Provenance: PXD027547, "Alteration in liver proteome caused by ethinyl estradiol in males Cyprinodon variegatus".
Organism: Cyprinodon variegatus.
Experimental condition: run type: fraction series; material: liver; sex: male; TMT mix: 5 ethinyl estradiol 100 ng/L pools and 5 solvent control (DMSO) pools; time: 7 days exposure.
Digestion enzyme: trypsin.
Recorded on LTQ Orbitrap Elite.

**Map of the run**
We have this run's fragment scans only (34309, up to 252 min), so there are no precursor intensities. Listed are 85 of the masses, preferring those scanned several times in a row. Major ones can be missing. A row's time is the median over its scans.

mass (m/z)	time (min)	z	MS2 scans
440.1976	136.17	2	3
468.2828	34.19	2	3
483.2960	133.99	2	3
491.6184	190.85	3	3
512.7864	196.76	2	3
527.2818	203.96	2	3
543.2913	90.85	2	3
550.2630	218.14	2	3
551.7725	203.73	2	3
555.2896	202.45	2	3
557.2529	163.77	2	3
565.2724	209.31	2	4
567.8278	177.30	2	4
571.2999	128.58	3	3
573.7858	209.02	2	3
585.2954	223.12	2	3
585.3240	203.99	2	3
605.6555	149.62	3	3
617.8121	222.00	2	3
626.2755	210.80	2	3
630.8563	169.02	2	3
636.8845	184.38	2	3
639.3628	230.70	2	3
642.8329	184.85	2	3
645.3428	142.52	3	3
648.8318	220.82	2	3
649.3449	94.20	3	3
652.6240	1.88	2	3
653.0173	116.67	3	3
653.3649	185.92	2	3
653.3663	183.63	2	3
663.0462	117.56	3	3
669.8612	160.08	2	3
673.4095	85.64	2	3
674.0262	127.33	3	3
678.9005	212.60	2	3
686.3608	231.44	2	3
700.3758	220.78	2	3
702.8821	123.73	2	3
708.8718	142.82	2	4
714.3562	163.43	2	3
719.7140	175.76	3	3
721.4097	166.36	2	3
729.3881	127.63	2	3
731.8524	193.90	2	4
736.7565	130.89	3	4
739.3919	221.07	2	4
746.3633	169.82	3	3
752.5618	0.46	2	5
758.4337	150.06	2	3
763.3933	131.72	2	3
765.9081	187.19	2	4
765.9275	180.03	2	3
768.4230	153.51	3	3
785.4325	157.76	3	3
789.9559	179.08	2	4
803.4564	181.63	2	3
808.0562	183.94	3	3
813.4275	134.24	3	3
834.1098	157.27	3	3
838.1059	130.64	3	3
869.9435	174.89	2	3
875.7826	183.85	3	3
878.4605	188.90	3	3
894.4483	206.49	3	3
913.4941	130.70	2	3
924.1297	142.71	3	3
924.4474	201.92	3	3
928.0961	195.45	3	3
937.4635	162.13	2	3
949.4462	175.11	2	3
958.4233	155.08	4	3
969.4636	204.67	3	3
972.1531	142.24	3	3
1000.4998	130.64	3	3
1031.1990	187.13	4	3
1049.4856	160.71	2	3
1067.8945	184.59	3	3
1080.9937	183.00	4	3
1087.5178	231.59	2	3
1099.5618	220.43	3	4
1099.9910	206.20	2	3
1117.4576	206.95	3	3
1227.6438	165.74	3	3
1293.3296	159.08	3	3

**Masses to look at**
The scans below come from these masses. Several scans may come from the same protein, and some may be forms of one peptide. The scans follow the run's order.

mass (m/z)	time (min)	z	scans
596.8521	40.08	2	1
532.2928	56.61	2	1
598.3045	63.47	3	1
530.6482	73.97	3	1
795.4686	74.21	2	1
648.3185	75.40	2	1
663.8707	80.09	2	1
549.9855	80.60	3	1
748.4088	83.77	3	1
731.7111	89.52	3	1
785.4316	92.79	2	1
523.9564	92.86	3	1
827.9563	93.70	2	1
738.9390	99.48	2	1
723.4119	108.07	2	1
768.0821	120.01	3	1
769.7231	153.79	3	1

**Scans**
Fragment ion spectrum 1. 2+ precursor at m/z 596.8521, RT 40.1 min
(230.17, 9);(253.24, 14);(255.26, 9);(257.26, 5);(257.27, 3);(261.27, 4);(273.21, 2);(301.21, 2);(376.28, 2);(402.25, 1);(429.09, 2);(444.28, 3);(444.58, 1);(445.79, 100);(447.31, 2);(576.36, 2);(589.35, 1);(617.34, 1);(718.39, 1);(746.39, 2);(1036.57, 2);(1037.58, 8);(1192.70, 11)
Candidate: [+229.1629]-ATSQEAK[+229.1629]
Confidence: 0.90
Fragment matches:
(230.17, 9) "intact tag";(253.24, 14) "none";(255.26, 9) "none";(257.26, 5) "none";(257.27, 3) "none";(261.27, 4) "none";(273.21, 2) "a1";(301.21, 2) "b1";(376.28, 2) "y1";(402.25, 1) "b2";(429.09, 2) "none";(444.28, 3) "none";(444.58, 1) "none";(445.79, 100) "none";(447.31, 2) "y2";(576.36, 2) "y3";(589.35, 1) "a4";(617.34, 1) "b4";(718.39, 1) "a5";(746.39, 2) "b5";(1036.57, 2) "none";(1037.58, 8) "none";(1192.70, 11) "precursor"

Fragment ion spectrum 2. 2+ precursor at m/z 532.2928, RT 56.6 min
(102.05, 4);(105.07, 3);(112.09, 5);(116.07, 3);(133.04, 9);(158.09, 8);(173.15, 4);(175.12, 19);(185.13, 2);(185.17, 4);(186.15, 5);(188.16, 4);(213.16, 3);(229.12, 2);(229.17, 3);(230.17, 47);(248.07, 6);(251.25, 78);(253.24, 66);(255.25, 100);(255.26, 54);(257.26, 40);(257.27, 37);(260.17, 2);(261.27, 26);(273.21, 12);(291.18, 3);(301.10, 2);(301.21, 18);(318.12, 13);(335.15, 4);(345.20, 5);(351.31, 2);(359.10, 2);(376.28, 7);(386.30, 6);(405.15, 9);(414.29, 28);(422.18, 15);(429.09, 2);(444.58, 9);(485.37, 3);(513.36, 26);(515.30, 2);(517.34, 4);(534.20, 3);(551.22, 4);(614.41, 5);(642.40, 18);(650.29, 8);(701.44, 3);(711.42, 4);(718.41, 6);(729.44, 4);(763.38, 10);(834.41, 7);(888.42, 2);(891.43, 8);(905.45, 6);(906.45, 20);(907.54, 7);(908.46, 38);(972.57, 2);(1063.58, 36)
Candidate: [+229.1629]-ALVESC[+57.0215]R
Confidence: 0.99
Fragment matches:
(102.05, 4) "imm E";(105.07, 3) "none";(112.09, 5) "imm R-NH3";(116.07, 3) "none";(133.04, 9) "imm C(cam)";(158.09, 8) "y1-NH3";(173.15, 4) "none";(175.12, 19) "y1";(185.13, 2) "none";(185.17, 4) "none";(186.15, 5) "none";(188.16, 4) "none";(213.16, 3) "none";(229.12, 2) "none";(229.17, 3) "none";(230.17, 47) "intact tag";(248.07, 6) "none";(251.25, 78) "none";(253.24, 66) "none";(255.25, 100) "none";(255.26, 54) "none";(257.26, 40) "none";(257.27, 37) "none";(260.17, 2) "none";(261.27, 26) "none";(273.21, 12) "a1";(291.18, 3) "none";(301.10, 2) "none";(301.21, 18) "b1";(318.12, 13) "y2-NH3";(335.15, 4) "y2";(345.20, 5) "none";(351.31, 2) "none";(359.10, 2) "none";(376.28, 7) "none";(386.30, 6) "a2";(405.15, 9) "y3-NH3";(414.29, 28) "b2";(422.18, 15) "y3";(429.09, 2) "none";(444.58, 9) "none";(485.37, 3) "a3";(513.36, 26) "b3";(515.30, 2) "none";(517.34, 4) "none";(534.20, 3) "y4-NH3";(551.22, 4) "y4";(614.41, 5) "a4";(642.40, 18) "b4";(650.29, 8) "y5";(701.44, 3) "a5";(711.42, 4) "b5-H2O";(718.41, 6) "none";(729.44, 4) "b5";(763.38, 10) "y6";(834.41, 7) "none";(888.42, 2) "none";(891.43, 8) "none";(905.45, 6) "none";(906.45, 20) "none";(907.54, 7) "none";(908.46, 38) "none";(972.57, 2) "none";(1063.58, 36) "precursor"

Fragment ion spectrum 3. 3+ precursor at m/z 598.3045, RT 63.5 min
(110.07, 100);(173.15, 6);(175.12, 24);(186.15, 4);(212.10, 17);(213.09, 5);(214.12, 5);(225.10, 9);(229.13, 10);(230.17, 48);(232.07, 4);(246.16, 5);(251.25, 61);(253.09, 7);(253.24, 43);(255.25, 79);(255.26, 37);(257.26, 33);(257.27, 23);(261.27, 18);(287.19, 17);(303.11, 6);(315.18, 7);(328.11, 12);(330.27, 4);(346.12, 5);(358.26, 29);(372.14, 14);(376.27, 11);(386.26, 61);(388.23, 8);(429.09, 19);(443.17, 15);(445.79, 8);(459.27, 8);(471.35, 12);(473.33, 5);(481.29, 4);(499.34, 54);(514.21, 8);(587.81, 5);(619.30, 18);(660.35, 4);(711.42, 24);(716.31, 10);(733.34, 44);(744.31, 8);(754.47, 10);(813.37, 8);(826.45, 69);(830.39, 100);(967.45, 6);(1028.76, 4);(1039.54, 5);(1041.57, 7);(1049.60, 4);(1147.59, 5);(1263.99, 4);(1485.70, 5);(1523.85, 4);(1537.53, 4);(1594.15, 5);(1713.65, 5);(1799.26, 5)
Candidate: [+229.1629]-GVLPDDHPNC[+57.0215]AAAAR
Confidence: 0.99
Fragment matches:
(110.07, 100) "imm H";(173.15, 6) "none";(175.12, 24) "y1";(186.15, 4) "none";(212.10, 17) "internal PN";(213.09, 5) "internal PD";(214.12, 5) "internal AAA";(225.10, 9) "internal DH-CO";(229.13, 10) "y2-NH3";(230.17, 48) "intact tag";(232.07, 4) "internal C[+57.0215]A";(246.16, 5) "y2";(251.25, 61) "none";(253.09, 7) "internal DH";(253.24, 43) "none";(255.25, 79) "none";(255.26, 37) "none";(257.26, 33) "none";(257.27, 23) "none";(261.27, 18) "none";(287.19, 17) "b1";(303.11, 6) "internal C[+57.0215]AA";(315.18, 7) "none";(328.11, 12) "internal PDD";(330.27, 4) "none";(346.12, 5) "internal NC[+57.0215]A";(358.26, 29) "a2";(372.14, 14) "internal PNC[+57.0215]";(376.27, 11) "none";(386.26, 61) "b2";(388.23, 8) "y4";(429.09, 19) "none";(443.17, 15) "internal PNC[+57.0215]A";(445.79, 8) "none";(459.27, 8) "y5";(471.35, 12) "a3";(473.33, 5) "none";(481.29, 4) "none";(499.34, 54) "b3";(514.21, 8) "internal PNC[+57.0215]AA";(587.81, 5) "b9^2";(619.30, 18) "y6";(660.35, 4) "none";(711.42, 24) "b5";(716.31, 10) "y7-NH3";(733.34, 44) "y7";(744.31, 8) "none";(754.47, 10) "none";(813.37, 8) "y8-NH3";(826.45, 69) "b6";(830.39, 100) "y8";(967.45, 6) "y9";(1028.76, 4) "none";(1039.54, 5) "none";(1041.57, 7) "none";(1049.60, 4) "none";(1147.59, 5) "none";(1263.99, 4) "none";(1485.70, 5) "none";(1523.85, 4) "none";(1537.53, 4) "none";(1594.15, 5) "none";(1713.65, 5) "none";(1799.26, 5) "none"

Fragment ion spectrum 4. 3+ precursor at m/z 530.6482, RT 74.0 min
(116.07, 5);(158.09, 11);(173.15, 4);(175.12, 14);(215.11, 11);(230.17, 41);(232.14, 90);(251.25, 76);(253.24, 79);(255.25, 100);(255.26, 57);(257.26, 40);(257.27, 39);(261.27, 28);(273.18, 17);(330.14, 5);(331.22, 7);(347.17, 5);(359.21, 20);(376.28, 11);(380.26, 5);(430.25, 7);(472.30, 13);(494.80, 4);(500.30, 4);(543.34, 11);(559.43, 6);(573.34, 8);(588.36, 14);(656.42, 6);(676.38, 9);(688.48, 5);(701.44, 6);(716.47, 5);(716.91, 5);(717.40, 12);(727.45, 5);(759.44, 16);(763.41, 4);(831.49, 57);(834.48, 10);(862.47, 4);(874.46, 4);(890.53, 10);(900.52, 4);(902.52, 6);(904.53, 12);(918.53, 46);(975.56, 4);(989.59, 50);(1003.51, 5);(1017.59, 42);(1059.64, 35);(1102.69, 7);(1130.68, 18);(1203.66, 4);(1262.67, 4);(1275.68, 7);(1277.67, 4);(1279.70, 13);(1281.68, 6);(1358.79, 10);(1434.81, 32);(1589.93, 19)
Candidate: [+229.1629]-K[+229.1629]EDSVIIDGR
Confidence: 0.99
Fragment matches:
(116.07, 5) "none";(158.09, 11) "y1-NH3";(173.15, 4) "none";(175.12, 14) "y1";(215.11, 11) "y2-NH3";(230.17, 41) "intact tag";(232.14, 90) "y2";(251.25, 76) "none";(253.24, 79) "none";(255.25, 100) "none";(255.26, 57) "none";(257.26, 40) "none";(257.27, 39) "none";(261.27, 28) "none";(273.18, 17) "none";(330.14, 5) "y3-NH3";(331.22, 7) "none";(347.17, 5) "y3";(359.21, 20) "none";(376.28, 11) "none";(380.26, 5) "none";(430.25, 7) "none";(472.30, 13) "none";(494.80, 4) "none";(500.30, 4) "b5-H2O^2";(543.34, 11) "none";(559.43, 6) "a1";(573.34, 8) "y5";(588.36, 14) "none";(656.42, 6) "none";(676.38, 9) "none";(688.48, 5) "a2";(701.44, 6) "none";(716.47, 5) "b2";(716.91, 5) "none";(717.40, 12) "none";(727.45, 5) "none";(759.44, 16) "y7";(763.41, 4) "none";(831.49, 57) "b3";(834.48, 10) "none";(862.47, 4) "none";(874.46, 4) "y8";(890.53, 10) "a4";(900.52, 4) "b4-H2O";(902.52, 6) "none";(904.53, 12) "none";(918.53, 46) "b4";(975.56, 4) "none";(989.59, 50) "none";(1003.51, 5) "y9";(1017.59, 42) "b5";(1059.64, 35) "none";(1102.69, 7) "a6";(1130.68, 18) "b6";(1203.66, 4) "none";(1262.67, 4) "none";(1275.68, 7) "none";(1277.67, 4) "none";(1279.70, 13) "none";(1281.68, 6) "none";(1358.79, 10) "b8";(1434.81, 32) "none";(1589.93, 19) "precursor"

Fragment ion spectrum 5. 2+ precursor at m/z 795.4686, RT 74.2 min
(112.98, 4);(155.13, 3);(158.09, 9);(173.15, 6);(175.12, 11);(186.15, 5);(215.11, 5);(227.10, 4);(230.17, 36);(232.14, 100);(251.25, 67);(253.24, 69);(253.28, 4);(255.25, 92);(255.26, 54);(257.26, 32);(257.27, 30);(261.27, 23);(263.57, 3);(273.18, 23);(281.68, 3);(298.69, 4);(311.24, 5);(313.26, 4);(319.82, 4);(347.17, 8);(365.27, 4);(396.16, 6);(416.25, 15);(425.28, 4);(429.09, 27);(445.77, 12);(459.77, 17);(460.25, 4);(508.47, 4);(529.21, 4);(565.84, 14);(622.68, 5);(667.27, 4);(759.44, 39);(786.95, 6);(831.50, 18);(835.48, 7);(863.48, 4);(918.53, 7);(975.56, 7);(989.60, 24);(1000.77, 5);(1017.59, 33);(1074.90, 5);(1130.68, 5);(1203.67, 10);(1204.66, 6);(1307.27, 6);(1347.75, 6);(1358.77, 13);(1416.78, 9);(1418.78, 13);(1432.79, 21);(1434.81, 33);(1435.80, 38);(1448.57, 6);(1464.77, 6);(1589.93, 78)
The same neutral mass as scan 4, in a different charge state and at about the same time. Shared peaks include that scan's b4, b5, b6, b8, y1, y2, y3 and y7.
Candidate: [+229.1629]-K[+229.1629]EDSVIIDGR
Confidence: 0.99
Fragment matches:
(112.98, 4) "none";(155.13, 3) "none";(158.09, 9) "y1-NH3";(173.15, 6) "none";(175.12, 11) "y1";(186.15, 5) "none";(215.11, 5) "y2-NH3";(227.10, 4) "none";(230.17, 36) "intact tag";(232.14, 100) "y2";(251.25, 67) "none";(253.24, 69) "none";(253.28, 4) "none";(255.25, 92) "none";(255.26, 54) "none";(257.26, 32) "none";(257.27, 30) "none";(261.27, 23) "none";(263.57, 3) "none";(273.18, 23) "none";(281.68, 3) "none";(298.69, 4) "none";(311.24, 5) "none";(313.26, 4) "none";(319.82, 4) "none";(347.17, 8) "y3";(365.27, 4) "none";(396.16, 6) "none";(416.25, 15) "none";(425.28, 4) "none";(429.09, 27) "none";(445.77, 12) "none";(459.77, 17) "none";(460.25, 4) "y4";(508.47, 4) "none";(529.21, 4) "none";(565.84, 14) "b6^2";(622.68, 5) "none";(667.27, 4) "none";(759.44, 39) "y7";(786.95, 6) "precursor-NH3^2";(831.50, 18) "b3";(835.48, 7) "none";(863.48, 4) "none";(918.53, 7) "b4";(975.56, 7) "none";(989.60, 24) "a5";(1000.77, 5) "none";(1017.59, 33) "b5";(1074.90, 5) "none";(1130.68, 5) "b6";(1203.67, 10) "none";(1204.66, 6) "none";(1307.27, 6) "none";(1347.75, 6) "none";(1358.77, 13) "b8";(1416.78, 9) "none";(1418.78, 13) "none";(1432.79, 21) "none";(1434.81, 33) "none";(1435.80, 38) "none";(1448.57, 6) "none";(1464.77, 6) "none";(1589.93, 78) "precursor"

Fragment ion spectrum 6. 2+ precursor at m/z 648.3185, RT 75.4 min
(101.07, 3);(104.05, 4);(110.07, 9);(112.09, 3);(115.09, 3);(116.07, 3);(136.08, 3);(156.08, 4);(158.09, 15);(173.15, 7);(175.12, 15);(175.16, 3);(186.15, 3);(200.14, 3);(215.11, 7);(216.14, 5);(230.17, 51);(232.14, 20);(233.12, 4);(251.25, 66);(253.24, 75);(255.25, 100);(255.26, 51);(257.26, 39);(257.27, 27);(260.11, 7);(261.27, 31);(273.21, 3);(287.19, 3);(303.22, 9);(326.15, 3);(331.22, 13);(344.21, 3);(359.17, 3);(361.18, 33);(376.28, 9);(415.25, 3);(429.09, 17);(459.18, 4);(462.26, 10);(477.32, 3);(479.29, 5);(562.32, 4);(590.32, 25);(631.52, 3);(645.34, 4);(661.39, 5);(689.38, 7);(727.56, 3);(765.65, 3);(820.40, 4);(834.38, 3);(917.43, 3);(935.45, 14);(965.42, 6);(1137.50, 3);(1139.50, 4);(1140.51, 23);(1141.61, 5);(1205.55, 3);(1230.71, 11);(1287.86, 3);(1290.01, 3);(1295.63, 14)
Candidate: [+229.1629]-TMQVMDEGR
Confidence: 0.99
Fragment matches:
(101.07, 3) "imm Q";(104.05, 4) "imm M";(110.07, 9) "none";(112.09, 3) "imm R-NH3";(115.09, 3) "none";(116.07, 3) "none";(136.08, 3) "none";(156.08, 4) "none";(158.09, 15) "y1-NH3";(173.15, 7) "none";(175.12, 15) "y1";(175.16, 3) "none";(186.15, 3) "none";(200.14, 3) "none";(215.11, 7) "y2-NH3";(216.14, 5) "none";(230.17, 51) "intact tag";(232.14, 20) "y2";(233.12, 4) "none";(251.25, 66) "none";(253.24, 75) "none";(255.25, 100) "none";(255.26, 51) "none";(257.26, 39) "none";(257.27, 27) "none";(260.11, 7) "none";(261.27, 31) "none";(273.21, 3) "none";(287.19, 3) "none";(303.22, 9) "a1";(326.15, 3) "none";(331.22, 13) "b1";(344.21, 3) "none";(359.17, 3) "internal MQV";(361.18, 33) "y3";(376.28, 9) "none";(415.25, 3) "none";(429.09, 17) "none";(459.18, 4) "y4-NH3";(462.26, 10) "b2";(477.32, 3) "none";(479.29, 5) "none";(562.32, 4) "a3";(590.32, 25) "b3";(631.52, 3) "none";(645.34, 4) "none";(661.39, 5) "a4";(689.38, 7) "b4";(727.56, 3) "none";(765.65, 3) "none";(820.40, 4) "none";(834.38, 3) "y7";(917.43, 3) "none";(935.45, 14) "b6";(965.42, 6) "y8";(1137.50, 3) "none";(1139.50, 4) "none";(1140.51, 23) "none";(1141.61, 5) "none";(1205.55, 3) "none";(1230.71, 11) "none";(1287.86, 3) "none";(1290.01, 3) "none";(1295.63, 14) "precursor"

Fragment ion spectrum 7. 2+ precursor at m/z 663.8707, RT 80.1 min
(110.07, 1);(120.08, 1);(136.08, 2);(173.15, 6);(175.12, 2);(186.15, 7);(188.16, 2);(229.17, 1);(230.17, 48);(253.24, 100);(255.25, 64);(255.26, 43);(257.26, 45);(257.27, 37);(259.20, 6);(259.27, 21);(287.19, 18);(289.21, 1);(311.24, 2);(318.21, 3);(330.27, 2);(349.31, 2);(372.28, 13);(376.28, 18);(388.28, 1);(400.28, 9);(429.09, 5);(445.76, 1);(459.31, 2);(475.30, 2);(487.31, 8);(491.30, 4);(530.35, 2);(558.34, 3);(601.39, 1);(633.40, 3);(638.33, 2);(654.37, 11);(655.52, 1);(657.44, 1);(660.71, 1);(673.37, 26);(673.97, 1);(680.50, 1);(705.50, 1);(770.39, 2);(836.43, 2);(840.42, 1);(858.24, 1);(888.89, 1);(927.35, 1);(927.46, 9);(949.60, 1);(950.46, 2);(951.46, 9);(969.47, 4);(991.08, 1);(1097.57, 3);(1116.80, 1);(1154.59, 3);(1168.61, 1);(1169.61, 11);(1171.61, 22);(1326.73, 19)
Candidate: [+229.1629]-GISADYDK[+229.1629]
Confidence: 0.99
Fragment matches:
(110.07, 1) "none";(120.08, 1) "none";(136.08, 2) "imm Y";(173.15, 6) "none";(175.12, 2) "none";(186.15, 7) "none";(188.16, 2) "none";(229.17, 1) "none";(230.17, 48) "intact tag";(253.24, 100) "none";(255.25, 64) "none";(255.26, 43) "none";(257.26, 45) "none";(257.27, 37) "none";(259.20, 6) "a1";(259.27, 21) "none";(287.19, 18) "b1";(289.21, 1) "none";(311.24, 2) "none";(318.21, 3) "none";(330.27, 2) "none";(349.31, 2) "none";(372.28, 13) "a2";(376.28, 18) "y1";(388.28, 1) "none";(400.28, 9) "b2";(429.09, 5) "none";(445.76, 1) "none";(459.31, 2) "a3";(475.30, 2) "none";(487.31, 8) "b3";(491.30, 4) "y2";(530.35, 2) "a4";(558.34, 3) "b4";(601.39, 1) "none";(633.40, 3) "none";(638.33, 2) "none";(654.37, 11) "y3";(655.52, 1) "none";(657.44, 1) "none";(660.71, 1) "none";(673.37, 26) "b5";(673.97, 1) "none";(680.50, 1) "none";(705.50, 1) "none";(770.39, 2) "none";(836.43, 2) "b6";(840.42, 1) "y5";(858.24, 1) "none";(888.89, 1) "none";(927.35, 1) "none";(927.46, 9) "y6";(949.60, 1) "none";(950.46, 2) "none";(951.46, 9) "b7";(969.47, 4) "none";(991.08, 1) "none";(1097.57, 3) "none";(1116.80, 1) "none";(1154.59, 3) "none";(1168.61, 1) "none";(1169.61, 11) "none";(1171.61, 22) "none";(1326.73, 19) "precursor"

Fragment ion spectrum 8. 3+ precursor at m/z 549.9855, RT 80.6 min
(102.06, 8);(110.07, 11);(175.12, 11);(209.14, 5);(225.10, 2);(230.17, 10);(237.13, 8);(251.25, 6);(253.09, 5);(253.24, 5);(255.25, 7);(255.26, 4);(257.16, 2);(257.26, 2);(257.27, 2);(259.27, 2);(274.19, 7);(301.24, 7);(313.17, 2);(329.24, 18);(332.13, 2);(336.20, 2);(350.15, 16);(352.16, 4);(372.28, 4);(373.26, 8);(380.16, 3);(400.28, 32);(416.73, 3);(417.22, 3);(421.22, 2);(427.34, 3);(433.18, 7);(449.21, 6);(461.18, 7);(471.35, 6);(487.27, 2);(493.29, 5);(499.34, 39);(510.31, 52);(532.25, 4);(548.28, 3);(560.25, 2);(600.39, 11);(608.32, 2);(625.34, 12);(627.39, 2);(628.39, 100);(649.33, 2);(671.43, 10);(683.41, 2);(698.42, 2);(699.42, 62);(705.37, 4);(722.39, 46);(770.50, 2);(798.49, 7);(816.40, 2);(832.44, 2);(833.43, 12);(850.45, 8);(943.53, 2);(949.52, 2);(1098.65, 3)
Candidate: [+229.1629]-VAVEAVQPDHVVR
Confidence: 0.99
Fragment matches:
(102.06, 8) "imm E";(110.07, 11) "imm H";(175.12, 11) "y1";(209.14, 5) "internal HV-CO";(225.10, 2) "internal DH-CO";(230.17, 10) "intact tag";(237.13, 8) "internal HV";(251.25, 6) "none";(253.09, 5) "internal DH";(253.24, 5) "none";(255.25, 7) "none";(255.26, 4) "none";(257.16, 2) "y2-NH3";(257.26, 2) "none";(257.27, 2) "none";(259.27, 2) "none";(274.19, 7) "y2";(301.24, 7) "a1";(313.17, 2) "y5^2";(329.24, 18) "b1";(332.13, 2) "none";(336.20, 2) "internal HVV";(350.15, 16) "internal PDH";(352.16, 4) "internal DHV";(372.28, 4) "a2";(373.26, 8) "y3";(380.16, 3) "none";(400.28, 32) "b2";(416.73, 3) "y7-H2O^2";(417.22, 3) "y7-NH3^2";(421.22, 2) "none";(427.34, 3) "none";(433.18, 7) "none";(449.21, 6) "internal PDHV";(461.18, 7) "none";(471.35, 6) "a3";(487.27, 2) "none";(493.29, 5) "y4-NH3";(499.34, 39) "b3";(510.31, 52) "y4";(532.25, 4) "none";(548.28, 3) "internal PDHVV";(560.25, 2) "none";(600.39, 11) "a4";(608.32, 2) "y5-NH3";(625.34, 12) "y5";(627.39, 2) "none";(628.39, 100) "b4";(649.33, 2) "none";(671.43, 10) "a5";(683.41, 2) "none";(698.42, 2) "none";(699.42, 62) "b5";(705.37, 4) "y6-NH3";(722.39, 46) "y6";(770.50, 2) "a6";(798.49, 7) "b6";(816.40, 2) "none";(832.44, 2) "y7-H2O";(833.43, 12) "y7-NH3";(850.45, 8) "y7";(943.53, 2) "none";(949.52, 2) "y8";(1098.65, 3) "none"

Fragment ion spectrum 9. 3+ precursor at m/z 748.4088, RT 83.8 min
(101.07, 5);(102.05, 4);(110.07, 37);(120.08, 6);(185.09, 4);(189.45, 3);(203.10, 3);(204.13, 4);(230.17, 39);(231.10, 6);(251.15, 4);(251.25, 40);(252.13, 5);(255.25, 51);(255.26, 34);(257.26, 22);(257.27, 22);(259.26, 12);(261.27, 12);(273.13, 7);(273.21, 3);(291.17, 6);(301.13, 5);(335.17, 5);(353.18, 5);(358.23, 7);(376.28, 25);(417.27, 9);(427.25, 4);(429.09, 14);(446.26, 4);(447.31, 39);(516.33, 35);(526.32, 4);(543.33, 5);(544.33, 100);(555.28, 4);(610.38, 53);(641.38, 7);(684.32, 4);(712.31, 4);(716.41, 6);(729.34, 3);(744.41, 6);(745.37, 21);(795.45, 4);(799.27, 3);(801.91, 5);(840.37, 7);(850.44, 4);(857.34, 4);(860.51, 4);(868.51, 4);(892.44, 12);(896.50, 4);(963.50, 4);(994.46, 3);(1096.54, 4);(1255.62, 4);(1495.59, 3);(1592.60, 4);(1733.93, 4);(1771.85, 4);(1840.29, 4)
Candidate: [+229.1629]-AGSVPPGTTEEQLHYAK[+229.1629]
Confidence: 0.99
Fragment matches:
(101.07, 5) "imm Q";(102.05, 4) "imm E";(110.07, 37) "imm H";(120.08, 6) "none";(185.09, 4) "internal TT-H2O";(189.45, 3) "none";(203.10, 3) "internal TT";(204.13, 4) "none";(230.17, 39) "intact tag";(231.10, 6) "internal TE";(251.15, 4) "internal LH";(251.25, 40) "none";(252.13, 5) "internal PPG";(255.25, 51) "none";(255.26, 34) "none";(257.26, 22) "none";(257.27, 22) "none";(259.26, 12) "none";(261.27, 12) "none";(273.13, 7) "internal HY-CO";(273.21, 3) "a1";(291.17, 6) "none";(301.13, 5) "internal HY";(335.17, 5) "none";(353.18, 5) "internal PPGT";(358.23, 7) "b2";(376.28, 25) "y1";(417.27, 9) "a3";(427.25, 4) "b3-H2O";(429.09, 14) "none";(446.26, 4) "none";(447.31, 39) "y2";(516.33, 35) "a4";(526.32, 4) "b4-H2O";(543.33, 5) "none";(544.33, 100) "b4";(555.28, 4) "none";(610.38, 53) "y3";(641.38, 7) "b5";(684.32, 4) "none";(712.31, 4) "none";(716.41, 6) "none";(729.34, 3) "none";(744.41, 6) "none";(745.37, 21) "none";(795.45, 4) "b7";(799.27, 3) "none";(801.91, 5) "y12^2";(840.37, 7) "none";(850.44, 4) "y13^2";(857.34, 4) "none";(860.51, 4) "y5";(868.51, 4) "a8";(892.44, 12) "none";(896.50, 4) "b8";(963.50, 4) "y16-NH3^2";(994.46, 3) "none";(1096.54, 4) "none";(1255.62, 4) "b11";(1495.59, 3) "none";(1592.60, 4) "none";(1733.93, 4) "none";(1771.85, 4) "none";(1840.29, 4) "none"

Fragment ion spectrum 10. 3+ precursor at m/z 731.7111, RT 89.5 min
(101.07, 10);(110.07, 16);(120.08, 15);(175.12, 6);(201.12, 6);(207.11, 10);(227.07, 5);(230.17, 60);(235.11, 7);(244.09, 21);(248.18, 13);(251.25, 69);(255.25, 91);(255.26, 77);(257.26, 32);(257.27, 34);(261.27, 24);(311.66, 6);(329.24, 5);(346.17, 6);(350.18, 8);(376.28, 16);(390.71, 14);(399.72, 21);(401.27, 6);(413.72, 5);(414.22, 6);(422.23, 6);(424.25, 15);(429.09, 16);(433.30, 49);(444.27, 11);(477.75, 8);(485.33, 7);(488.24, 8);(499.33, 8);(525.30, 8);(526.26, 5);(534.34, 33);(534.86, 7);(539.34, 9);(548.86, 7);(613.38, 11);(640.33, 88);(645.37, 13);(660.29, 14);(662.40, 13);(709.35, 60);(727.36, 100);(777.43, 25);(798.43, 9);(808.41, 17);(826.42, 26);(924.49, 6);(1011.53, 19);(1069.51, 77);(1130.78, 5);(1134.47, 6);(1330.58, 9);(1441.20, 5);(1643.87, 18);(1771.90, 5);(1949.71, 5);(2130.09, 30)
Candidate: [+229.1629]-GHTDSVQDISFDQTGK[+229.1629]
Confidence: 0.99
Fragment matches:
(101.07, 10) "imm Q";(110.07, 16) "imm H";(120.08, 15) "imm F";(175.12, 6) "none";(201.12, 6) "internal IS";(207.11, 10) "internal SF-CO";(227.07, 5) "none";(230.17, 60) "intact tag";(235.11, 7) "internal SF";(244.09, 21) "internal QD";(248.18, 13) "none";(251.25, 69) "none";(255.25, 91) "none";(255.26, 77) "none";(257.26, 32) "none";(257.27, 34) "none";(261.27, 24) "none";(311.66, 6) "b4-H2O^2";(329.24, 5) "none";(346.17, 6) "none";(350.18, 8) "none";(376.28, 16) "y1";(390.71, 14) "none";(399.72, 21) "none";(401.27, 6) "none";(413.72, 5) "b6^2";(414.22, 6) "none";(422.23, 6) "none";(424.25, 15) "b2";(429.09, 16) "none";(433.30, 49) "y2";(444.27, 11) "none";(477.75, 8) "b7^2";(485.33, 7) "none";(488.24, 8) "none";(499.33, 8) "none";(525.30, 8) "b3";(526.26, 5) "b8-H2O^2";(534.34, 33) "y3";(534.86, 7) "none";(539.34, 9) "none";(548.86, 7) "none";(613.38, 11) "none";(640.33, 88) "b4";(645.37, 13) "y4-NH3";(660.29, 14) "none";(662.40, 13) "y4";(709.35, 60) "b5-H2O";(727.36, 100) "b5";(777.43, 25) "y5";(798.43, 9) "a6";(808.41, 17) "b6-H2O";(826.42, 26) "b6";(924.49, 6) "y6";(1011.53, 19) "y7";(1069.51, 77) "b8";(1130.78, 5) "none";(1134.47, 6) "none";(1330.58, 9) "none";(1441.20, 5) "none";(1643.87, 18) "none";(1771.90, 5) "none";(1949.71, 5) "none";(2130.09, 30) "none"

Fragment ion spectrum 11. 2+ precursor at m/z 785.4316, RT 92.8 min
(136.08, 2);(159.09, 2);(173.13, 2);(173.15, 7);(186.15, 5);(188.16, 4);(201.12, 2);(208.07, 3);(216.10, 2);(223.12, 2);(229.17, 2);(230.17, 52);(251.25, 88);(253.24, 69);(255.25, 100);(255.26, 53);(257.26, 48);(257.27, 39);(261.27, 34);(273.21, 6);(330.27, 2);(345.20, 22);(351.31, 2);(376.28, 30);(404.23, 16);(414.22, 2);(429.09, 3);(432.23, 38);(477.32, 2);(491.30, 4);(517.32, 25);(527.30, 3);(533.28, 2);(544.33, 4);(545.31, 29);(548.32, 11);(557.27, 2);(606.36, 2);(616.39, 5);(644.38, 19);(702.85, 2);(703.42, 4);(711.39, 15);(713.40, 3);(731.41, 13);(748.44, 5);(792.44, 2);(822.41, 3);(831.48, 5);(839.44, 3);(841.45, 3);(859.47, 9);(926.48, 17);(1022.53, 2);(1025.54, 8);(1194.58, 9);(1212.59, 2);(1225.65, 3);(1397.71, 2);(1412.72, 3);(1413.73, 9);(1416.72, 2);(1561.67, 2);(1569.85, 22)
Candidate: [+229.1629]-DSIVSQYGDK[+229.1629]
Confidence: 0.99
Fragment matches:
(136.08, 2) "imm Y";(159.09, 2) "none";(173.13, 2) "none";(173.15, 7) "none";(186.15, 5) "none";(188.16, 4) "none";(201.12, 2) "none";(208.07, 3) "none";(216.10, 2) "none";(223.12, 2) "none";(229.17, 2) "none";(230.17, 52) "intact tag";(251.25, 88) "none";(253.24, 69) "none";(255.25, 100) "none";(255.26, 53) "none";(257.26, 48) "none";(257.27, 39) "none";(261.27, 34) "none";(273.21, 6) "none";(330.27, 2) "none";(345.20, 22) "b1";(351.31, 2) "none";(376.28, 30) "y1";(404.23, 16) "a2";(414.22, 2) "b2-H2O";(429.09, 3) "none";(432.23, 38) "b2";(477.32, 2) "none";(491.30, 4) "y2";(517.32, 25) "a3";(527.30, 3) "b3-H2O";(533.28, 2) "none";(544.33, 4) "none";(545.31, 29) "b3";(548.32, 11) "y3";(557.27, 2) "none";(606.36, 2) "none";(616.39, 5) "a4";(644.38, 19) "b4";(702.85, 2) "none";(703.42, 4) "a5";(711.39, 15) "y4";(713.40, 3) "b5-H2O";(731.41, 13) "b5";(748.44, 5) "none";(792.44, 2) "none";(822.41, 3) "y5-NH3";(831.48, 5) "a6";(839.44, 3) "y5";(841.45, 3) "b6-H2O";(859.47, 9) "b6";(926.48, 17) "y6";(1022.53, 2) "b7";(1025.54, 8) "y7";(1194.58, 9) "b9";(1212.59, 2) "none";(1225.65, 3) "y9";(1397.71, 2) "none";(1412.72, 3) "none";(1413.73, 9) "none";(1416.72, 2) "none";(1561.67, 2) "none";(1569.85, 22) "precursor"

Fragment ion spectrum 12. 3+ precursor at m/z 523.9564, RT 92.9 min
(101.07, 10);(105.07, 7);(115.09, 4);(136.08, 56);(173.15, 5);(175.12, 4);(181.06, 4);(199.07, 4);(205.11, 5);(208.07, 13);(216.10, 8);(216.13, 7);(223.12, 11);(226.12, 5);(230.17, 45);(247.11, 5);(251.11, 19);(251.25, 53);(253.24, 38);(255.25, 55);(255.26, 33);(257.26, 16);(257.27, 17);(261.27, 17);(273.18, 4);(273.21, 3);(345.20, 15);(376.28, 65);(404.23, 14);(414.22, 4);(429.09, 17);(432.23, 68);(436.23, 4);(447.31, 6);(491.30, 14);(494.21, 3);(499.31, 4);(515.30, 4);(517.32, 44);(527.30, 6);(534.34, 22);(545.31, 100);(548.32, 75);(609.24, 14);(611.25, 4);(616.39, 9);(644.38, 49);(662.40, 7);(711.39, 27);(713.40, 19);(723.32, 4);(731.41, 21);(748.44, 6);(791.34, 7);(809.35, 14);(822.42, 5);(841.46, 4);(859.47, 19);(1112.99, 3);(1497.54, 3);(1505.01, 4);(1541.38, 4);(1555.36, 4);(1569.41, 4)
The same neutral mass as scan 11, at another charge and at about the same time. Shared peaks include that scan's b3, b4, b5, b6, y1, y2, y3 and y4.
Candidate: [+229.1629]-DSIVSQYGDK[+229.1629]
Confidence: 0.99
Fragment matches:
(101.07, 10) "imm Q";(105.07, 7) "none";(115.09, 4) "none";(136.08, 56) "imm Y";(173.15, 5) "none";(175.12, 4) "none";(181.06, 4) "none";(199.07, 4) "none";(205.11, 5) "none";(208.07, 13) "none";(216.10, 8) "internal SQ";(216.13, 7) "none";(223.12, 11) "none";(226.12, 5) "none";(230.17, 45) "intact tag";(247.11, 5) "none";(251.11, 19) "none";(251.25, 53) "none";(253.24, 38) "none";(255.25, 55) "none";(255.26, 33) "none";(257.26, 16) "none";(257.27, 17) "none";(261.27, 17) "none";(273.18, 4) "none";(273.21, 3) "none";(345.20, 15) "b1";(376.28, 65) "y1";(404.23, 14) "a2";(414.22, 4) "b2-H2O";(429.09, 17) "none";(432.23, 68) "b2";(436.23, 4) "none";(447.31, 6) "none";(491.30, 14) "y2";(494.21, 3) "none";(499.31, 4) "none";(515.30, 4) "none";(517.32, 44) "a3";(527.30, 6) "b3-H2O";(534.34, 22) "none";(545.31, 100) "b3";(548.32, 75) "y3";(609.24, 14) "none";(611.25, 4) "none";(616.39, 9) "a4";(644.38, 49) "b4";(662.40, 7) "none";(711.39, 27) "y4";(713.40, 19) "b5-H2O";(723.32, 4) "none";(731.41, 21) "b5";(748.44, 6) "none";(791.34, 7) "none";(809.35, 14) "none";(822.42, 5) "y5-NH3";(841.46, 4) "b6-H2O";(859.47, 19) "b6";(1112.99, 3) "none";(1497.54, 3) "none";(1505.01, 4) "none";(1541.38, 4) "none";(1555.36, 4) "none";(1569.41, 4) "none"

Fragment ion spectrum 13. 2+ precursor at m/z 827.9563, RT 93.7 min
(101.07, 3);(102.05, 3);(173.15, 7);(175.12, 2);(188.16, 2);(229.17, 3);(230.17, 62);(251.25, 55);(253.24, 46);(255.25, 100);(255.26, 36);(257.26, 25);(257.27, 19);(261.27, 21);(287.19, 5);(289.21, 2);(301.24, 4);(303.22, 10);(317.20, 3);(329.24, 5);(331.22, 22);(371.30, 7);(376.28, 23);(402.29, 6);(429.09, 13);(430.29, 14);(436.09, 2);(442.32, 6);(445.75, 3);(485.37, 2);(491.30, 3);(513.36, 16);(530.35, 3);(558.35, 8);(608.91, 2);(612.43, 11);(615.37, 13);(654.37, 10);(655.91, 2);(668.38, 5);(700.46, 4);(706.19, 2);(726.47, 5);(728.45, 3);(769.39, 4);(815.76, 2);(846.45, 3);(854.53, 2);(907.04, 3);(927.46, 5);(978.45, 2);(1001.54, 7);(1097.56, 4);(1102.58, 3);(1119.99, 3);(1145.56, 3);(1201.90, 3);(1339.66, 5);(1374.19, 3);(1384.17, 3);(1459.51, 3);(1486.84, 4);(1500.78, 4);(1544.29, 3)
Relative to scan 7, the neutral mass is about 328.17 Da heavier. Recurring here: that scan's y1, y2, y3 and y6. Moved by the same mass: that scan's b1 to 615.37 (b4 here), b2 to 728.45 (b5 here), b5 to 1001.54 (b8 here).
Candidate: [+229.1629]-TVQGISADYDK[+229.1629]
Confidence: 0.99
Fragment matches:
(101.07, 3) "imm Q";(102.05, 3) "none";(173.15, 7) "none";(175.12, 2) "none";(188.16, 2) "none";(229.17, 3) "none";(230.17, 62) "intact tag";(251.25, 55) "none";(253.24, 46) "none";(255.25, 100) "none";(255.26, 36) "none";(257.26, 25) "none";(257.27, 19) "none";(261.27, 21) "none";(287.19, 5) "none";(289.21, 2) "none";(301.24, 4) "none";(303.22, 10) "a1";(317.20, 3) "none";(329.24, 5) "none";(331.22, 22) "b1";(371.30, 7) "none";(376.28, 23) "y1";(402.29, 6) "a2";(429.09, 13) "none";(430.29, 14) "b2";(436.09, 2) "none";(442.32, 6) "none";(445.75, 3) "none";(485.37, 2) "none";(491.30, 3) "y2";(513.36, 16) "none";(530.35, 3) "a3";(558.35, 8) "b3";(608.91, 2) "none";(612.43, 11) "none";(615.37, 13) "b4";(654.37, 10) "y3";(655.91, 2) "none";(668.38, 5) "none";(700.46, 4) "a5";(706.19, 2) "none";(726.47, 5) "none";(728.45, 3) "b5";(769.39, 4) "none";(815.76, 2) "none";(846.45, 3) "none";(854.53, 2) "none";(907.04, 3) "none";(927.46, 5) "y6";(978.45, 2) "none";(1001.54, 7) "b8";(1097.56, 4) "y8";(1102.58, 3) "none";(1119.99, 3) "none";(1145.56, 3) "none";(1201.90, 3) "none";(1339.66, 5) "none";(1374.19, 3) "none";(1384.17, 3) "none";(1459.51, 3) "none";(1486.84, 4) "none";(1500.78, 4) "none";(1544.29, 3) "none"

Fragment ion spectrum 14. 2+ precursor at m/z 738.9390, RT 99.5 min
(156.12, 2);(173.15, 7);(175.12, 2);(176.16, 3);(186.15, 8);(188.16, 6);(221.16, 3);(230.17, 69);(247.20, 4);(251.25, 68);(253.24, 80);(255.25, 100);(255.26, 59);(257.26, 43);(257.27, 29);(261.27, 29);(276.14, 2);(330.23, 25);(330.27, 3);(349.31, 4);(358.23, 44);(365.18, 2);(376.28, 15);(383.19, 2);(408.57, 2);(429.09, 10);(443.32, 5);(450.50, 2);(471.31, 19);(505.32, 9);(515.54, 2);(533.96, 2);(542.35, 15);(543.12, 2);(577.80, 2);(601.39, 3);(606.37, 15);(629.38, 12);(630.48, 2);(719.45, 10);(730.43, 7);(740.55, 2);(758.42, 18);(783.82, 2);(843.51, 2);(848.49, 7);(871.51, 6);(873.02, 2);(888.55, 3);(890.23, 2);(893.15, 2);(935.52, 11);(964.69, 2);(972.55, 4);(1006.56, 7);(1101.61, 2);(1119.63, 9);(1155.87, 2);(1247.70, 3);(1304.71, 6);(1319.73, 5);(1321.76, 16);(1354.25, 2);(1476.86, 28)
Candidate: [+229.1629]-QLASELTEK[+229.1629]
Confidence: 0.99
Fragment matches:
(156.12, 2) "none";(173.15, 7) "none";(175.12, 2) "none";(176.16, 3) "none";(186.15, 8) "none";(188.16, 6) "none";(221.16, 3) "none";(230.17, 69) "intact tag";(247.20, 4) "none";(251.25, 68) "none";(253.24, 80) "none";(255.25, 100) "none";(255.26, 59) "none";(257.26, 43) "none";(257.27, 29) "none";(261.27, 29) "none";(276.14, 2) "none";(330.23, 25) "a1";(330.27, 3) "none";(349.31, 4) "none";(358.23, 44) "b1";(365.18, 2) "none";(376.28, 15) "y1";(383.19, 2) "none";(408.57, 2) "none";(429.09, 10) "none";(443.32, 5) "a2";(450.50, 2) "none";(471.31, 19) "b2";(505.32, 9) "y2";(515.54, 2) "none";(533.96, 2) "none";(542.35, 15) "b3";(543.12, 2) "none";(577.80, 2) "none";(601.39, 3) "a4";(606.37, 15) "y3";(629.38, 12) "b4";(630.48, 2) "none";(719.45, 10) "y4";(730.43, 7) "precursor-NH3^2";(740.55, 2) "none";(758.42, 18) "b5";(783.82, 2) "none";(843.51, 2) "a6";(848.49, 7) "y5";(871.51, 6) "b6";(873.02, 2) "none";(888.55, 3) "none";(890.23, 2) "none";(893.15, 2) "none";(935.52, 11) "y6";(964.69, 2) "none";(972.55, 4) "b7";(1006.56, 7) "y7";(1101.61, 2) "none";(1119.63, 9) "none";(1155.87, 2) "none";(1247.70, 3) "none";(1304.71, 6) "none";(1319.73, 5) "none";(1321.76, 16) "none";(1354.25, 2) "none";(1476.86, 28) "precursor"

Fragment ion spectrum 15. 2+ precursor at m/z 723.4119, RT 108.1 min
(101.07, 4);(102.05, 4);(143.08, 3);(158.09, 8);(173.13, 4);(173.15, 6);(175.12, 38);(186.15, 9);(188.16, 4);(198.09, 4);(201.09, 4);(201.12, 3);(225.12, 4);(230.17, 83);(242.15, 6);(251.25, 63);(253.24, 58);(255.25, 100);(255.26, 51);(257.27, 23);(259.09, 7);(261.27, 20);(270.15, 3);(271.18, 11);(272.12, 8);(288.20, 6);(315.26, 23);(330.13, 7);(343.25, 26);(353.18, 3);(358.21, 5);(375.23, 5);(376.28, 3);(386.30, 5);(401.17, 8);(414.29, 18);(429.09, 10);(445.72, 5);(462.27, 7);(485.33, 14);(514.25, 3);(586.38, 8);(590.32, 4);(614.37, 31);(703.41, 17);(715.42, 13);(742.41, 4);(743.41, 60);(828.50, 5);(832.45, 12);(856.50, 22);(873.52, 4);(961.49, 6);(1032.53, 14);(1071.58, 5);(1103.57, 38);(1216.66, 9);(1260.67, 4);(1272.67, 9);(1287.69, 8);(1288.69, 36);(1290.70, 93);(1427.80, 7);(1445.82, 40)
Candidate: [+229.1629]-LAAEELQSSLR
Confidence: 0.99
Fragment matches:
(101.07, 4) "imm Q";(102.05, 4) "imm E";(143.08, 3) "none";(158.09, 8) "y1-NH3";(173.13, 4) "none";(173.15, 6) "none";(175.12, 38) "y1";(186.15, 9) "none";(188.16, 4) "none";(198.09, 4) "none";(201.09, 4) "none";(201.12, 3) "none";(225.12, 4) "none";(230.17, 83) "intact tag";(242.15, 6) "none";(251.25, 63) "none";(253.24, 58) "none";(255.25, 100) "none";(255.26, 51) "none";(257.27, 23) "none";(259.09, 7) "none";(261.27, 20) "none";(270.15, 3) "none";(271.18, 11) "y2-NH3";(272.12, 8) "internal AAE";(288.20, 6) "y2";(315.26, 23) "a1";(330.13, 7) "internal AEE";(343.25, 26) "b1";(353.18, 3) "none";(358.21, 5) "y3-NH3";(375.23, 5) "y3";(376.28, 3) "none";(386.30, 5) "a2";(401.17, 8) "internal AAEE";(414.29, 18) "b2";(429.09, 10) "none";(445.72, 5) "none";(462.27, 7) "y4";(485.33, 14) "b3";(514.25, 3) "none";(586.38, 8) "a4";(590.32, 4) "y5";(614.37, 31) "b4";(703.41, 17) "y6";(715.42, 13) "a5";(742.41, 4) "none";(743.41, 60) "b5";(828.50, 5) "a6";(832.45, 12) "y7";(856.50, 22) "b6";(873.52, 4) "none";(961.49, 6) "y8";(1032.53, 14) "y9";(1071.58, 5) "b8";(1103.57, 38) "y10";(1216.66, 9) "none";(1260.67, 4) "none";(1272.67, 9) "none";(1287.69, 8) "none";(1288.69, 36) "none";(1290.70, 93) "none";(1427.80, 7) "none";(1445.82, 40) "precursor"

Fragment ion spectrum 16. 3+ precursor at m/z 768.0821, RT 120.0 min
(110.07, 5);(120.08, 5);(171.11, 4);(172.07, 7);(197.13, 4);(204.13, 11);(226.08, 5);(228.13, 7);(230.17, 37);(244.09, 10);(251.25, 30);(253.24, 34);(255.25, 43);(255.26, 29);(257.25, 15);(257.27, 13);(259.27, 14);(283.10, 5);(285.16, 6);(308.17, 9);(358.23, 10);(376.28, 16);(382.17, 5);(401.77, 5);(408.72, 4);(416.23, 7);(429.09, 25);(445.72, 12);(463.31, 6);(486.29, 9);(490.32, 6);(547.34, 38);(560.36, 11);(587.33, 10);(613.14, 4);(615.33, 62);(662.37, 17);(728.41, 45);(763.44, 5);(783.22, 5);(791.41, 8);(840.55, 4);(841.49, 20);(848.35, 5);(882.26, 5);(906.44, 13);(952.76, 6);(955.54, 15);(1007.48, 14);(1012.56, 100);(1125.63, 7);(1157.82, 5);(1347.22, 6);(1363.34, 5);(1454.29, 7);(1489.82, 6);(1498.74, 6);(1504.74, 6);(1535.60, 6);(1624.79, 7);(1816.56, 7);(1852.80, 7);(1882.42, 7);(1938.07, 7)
Candidate: [+229.1629]-QQEILNGIAVTDEN[+0.9840]GNK[+229.1629]
Confidence: 0.99
Fragment matches:
(110.07, 5) "none";(120.08, 5) "none";(171.11, 4) "internal GI";(172.07, 7) "internal NG";(197.13, 4) "none";(204.13, 11) "none";(226.08, 5) "none";(228.13, 7) "internal LN";(230.17, 37) "intact tag";(244.09, 10) "none";(251.25, 30) "none";(253.24, 34) "none";(255.25, 43) "none";(255.26, 29) "none";(257.25, 15) "none";(257.27, 13) "none";(259.27, 14) "none";(283.10, 5) "none";(285.16, 6) "internal LNG";(308.17, 9) "none";(358.23, 10) "b1";(376.28, 16) "y1";(382.17, 5) "none";(401.77, 5) "none";(408.72, 4) "none";(416.23, 7) "none";(429.09, 25) "none";(445.72, 12) "none";(463.31, 6) "none";(486.29, 9) "b2";(490.32, 6) "y2";(547.34, 38) "y3";(560.36, 11) "none";(587.33, 10) "a3";(613.14, 4) "none";(615.33, 62) "b3";(662.37, 17) "y4";(728.41, 45) "b4";(763.44, 5) "none";(783.22, 5) "none";(791.41, 8) "y5";(840.55, 4) "none";(841.49, 20) "b5";(848.35, 5) "none";(882.26, 5) "none";(906.44, 13) "y6";(952.76, 6) "none";(955.54, 15) "b6";(1007.48, 14) "y7";(1012.56, 100) "b7";(1125.63, 7) "none";(1157.82, 5) "none";(1347.22, 6) "none";(1363.34, 5) "none";(1454.29, 7) "none";(1489.82, 6) "none";(1498.74, 6) "none";(1504.74, 6) "none";(1535.60, 6) "none";(1624.79, 7) "none";(1816.56, 7) "none";(1852.80, 7) "none";(1882.42, 7) "none";(1938.07, 7) "none"

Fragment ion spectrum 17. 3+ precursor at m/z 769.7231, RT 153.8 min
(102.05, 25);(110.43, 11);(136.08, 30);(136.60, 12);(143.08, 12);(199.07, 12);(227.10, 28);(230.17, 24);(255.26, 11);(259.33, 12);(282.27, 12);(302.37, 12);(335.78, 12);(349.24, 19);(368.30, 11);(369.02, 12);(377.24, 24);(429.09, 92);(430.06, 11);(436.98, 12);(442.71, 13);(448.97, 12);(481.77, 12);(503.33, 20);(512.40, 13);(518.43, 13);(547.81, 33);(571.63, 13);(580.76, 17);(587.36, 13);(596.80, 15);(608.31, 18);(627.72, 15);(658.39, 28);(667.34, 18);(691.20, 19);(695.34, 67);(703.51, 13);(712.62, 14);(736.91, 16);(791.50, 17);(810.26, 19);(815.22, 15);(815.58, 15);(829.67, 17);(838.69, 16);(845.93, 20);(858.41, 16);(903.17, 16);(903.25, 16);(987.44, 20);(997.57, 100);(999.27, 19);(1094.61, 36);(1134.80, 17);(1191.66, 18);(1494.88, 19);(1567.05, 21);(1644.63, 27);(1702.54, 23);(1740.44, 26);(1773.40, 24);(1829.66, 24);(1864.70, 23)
Candidate: [+229.1629]-FAC[+57.0215]SYEEPPPEIAAEVLR
Confidence: 0.99
Fragment matches:
(102.05, 25) "none";(110.43, 11) "none";(136.08, 30) "imm Y";(136.60, 12) "none";(143.08, 12) "none";(199.07, 12) "none";(227.10, 28) "none";(230.17, 24) "intact tag";(255.26, 11) "none";(259.33, 12) "none";(282.27, 12) "none";(302.37, 12) "none";(335.78, 12) "none";(349.24, 19) "a1";(368.30, 11) "none";(369.02, 12) "none";(377.24, 24) "b1";(429.09, 92) "none";(430.06, 11) "none";(436.98, 12) "none";(442.71, 13) "none";(448.97, 12) "none";(481.77, 12) "none";(503.33, 20) "none";(512.40, 13) "none";(518.43, 13) "none";(547.81, 33) "y10^2";(571.63, 13) "none";(580.76, 17) "none";(587.36, 13) "y5";(596.80, 15) "none";(608.31, 18) "b3";(627.72, 15) "none";(658.39, 28) "y6";(667.34, 18) "a4";(691.20, 19) "none";(695.34, 67) "b4";(703.51, 13) "none";(712.62, 14) "none";(736.91, 16) "none";(791.50, 17) "none";(810.26, 19) "none";(815.22, 15) "none";(815.58, 15) "none";(829.67, 17) "none";(838.69, 16) "none";(845.93, 20) "none";(858.41, 16) "b5";(903.17, 16) "none";(903.25, 16) "none";(987.44, 20) "b6";(997.57, 100) "y9";(999.27, 19) "none";(1094.61, 36) "y10";(1134.80, 17) "none";(1191.66, 18) "y11";(1494.88, 19) "none";(1567.05, 21) "none";(1644.63, 27) "none";(1702.54, 23) "none";(1740.44, 26) "none";(1773.40, 24) "none";(1829.66, 24) "none";(1864.70, 23) "none"

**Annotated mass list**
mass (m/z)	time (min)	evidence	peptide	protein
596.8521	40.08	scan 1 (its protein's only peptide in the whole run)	[+229.1629]-ATSQEAK[+229.1629]	Vitamin D 25-hydroxylase (A0A3Q2DR26) (rests on one peptide)
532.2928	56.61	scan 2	[+229.1629]-ALVESC[+57.0215]R	Sidoreflexin (A0A3Q2EIB6)
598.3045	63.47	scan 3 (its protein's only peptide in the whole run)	[+229.1629]-GVLPDDHPNC[+57.0215]AAAAR	2-hydroxyacyl-CoA lyase 1 (A0A3Q2E3F3) (rests on one peptide)
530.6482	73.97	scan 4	[+229.1629]-K[+229.1629]EDSVIIDGR	Glycerate kinase (A0A3Q2CIU7)
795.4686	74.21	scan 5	[+229.1629]-K[+229.1629]EDSVIIDGR	Glycerate kinase (A0A3Q2CIU7)
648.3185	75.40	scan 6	[+229.1629]-TMQVMDEGR	Glycerate kinase (A0A3Q2CIU7)
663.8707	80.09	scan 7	[+229.1629]-GISADYDK[+229.1629]	Eukaryotic translation initiation factor 1 (A0A3Q2D289)
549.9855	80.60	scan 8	[+229.1629]-VAVEAVQPDHVVR	Glycerate kinase (A0A3Q2CIU7)
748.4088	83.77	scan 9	[+229.1629]-AGSVPPGTTEEQLHYAK[+229.1629]	Sidoreflexin (A0A3Q2EIB6)
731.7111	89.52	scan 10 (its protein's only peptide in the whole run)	[+229.1629]-GHTDSVQDISFDQTGK[+229.1629]	PAFAH1B1 (rests on one peptide)
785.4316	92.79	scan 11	[+229.1629]-DSIVSQYGDK[+229.1629]	Sidoreflexin (A0A3Q2EIB6)
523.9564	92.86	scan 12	[+229.1629]-DSIVSQYGDK[+229.1629]	Sidoreflexin (A0A3Q2EIB6)
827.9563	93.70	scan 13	[+229.1629]-TVQGISADYDK[+229.1629]	Eukaryotic translation initiation factor 1 (A0A3Q2D289)
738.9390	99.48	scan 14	[+229.1629]-QLASELTEK[+229.1629]	Glycerate kinase (A0A3Q2CIU7)
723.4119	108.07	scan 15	[+229.1629]-LAAEELQSSLR	Perilipin (A0A3Q2DS47)
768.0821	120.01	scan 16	[+229.1629]-QQEILNGIAVTDEN[+0.9840]GNK[+229.1629]	Sidoreflexin (A0A3Q2EIB6)
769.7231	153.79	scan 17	[+229.1629]-FAC[+57.0215]SYEEPPPEIAAEVLR	Glycerate kinase (A0A3Q2CIU7)

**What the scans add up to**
- Scans 2, 9, 11, 12 and 16: 4 peptides of Sidoreflexin (A0A3Q2EIB6). These scans cover residues 46-69, 195-211 and 301-310 of its 320 residues.
- Scans 4, 5, 6, 8, 14 and 17: 5 peptides of Glycerate kinase (A0A3Q2CIU7). These scans cover residues 39-51, 57-66, 153-161, 351-368 and 383-391 of its 524 residues.
- Scans 7 and 13: 2 peptides of Eukaryotic translation initiation factor 1 (A0A3Q2D289). These scans cover residues 46-56 of its 113 residues.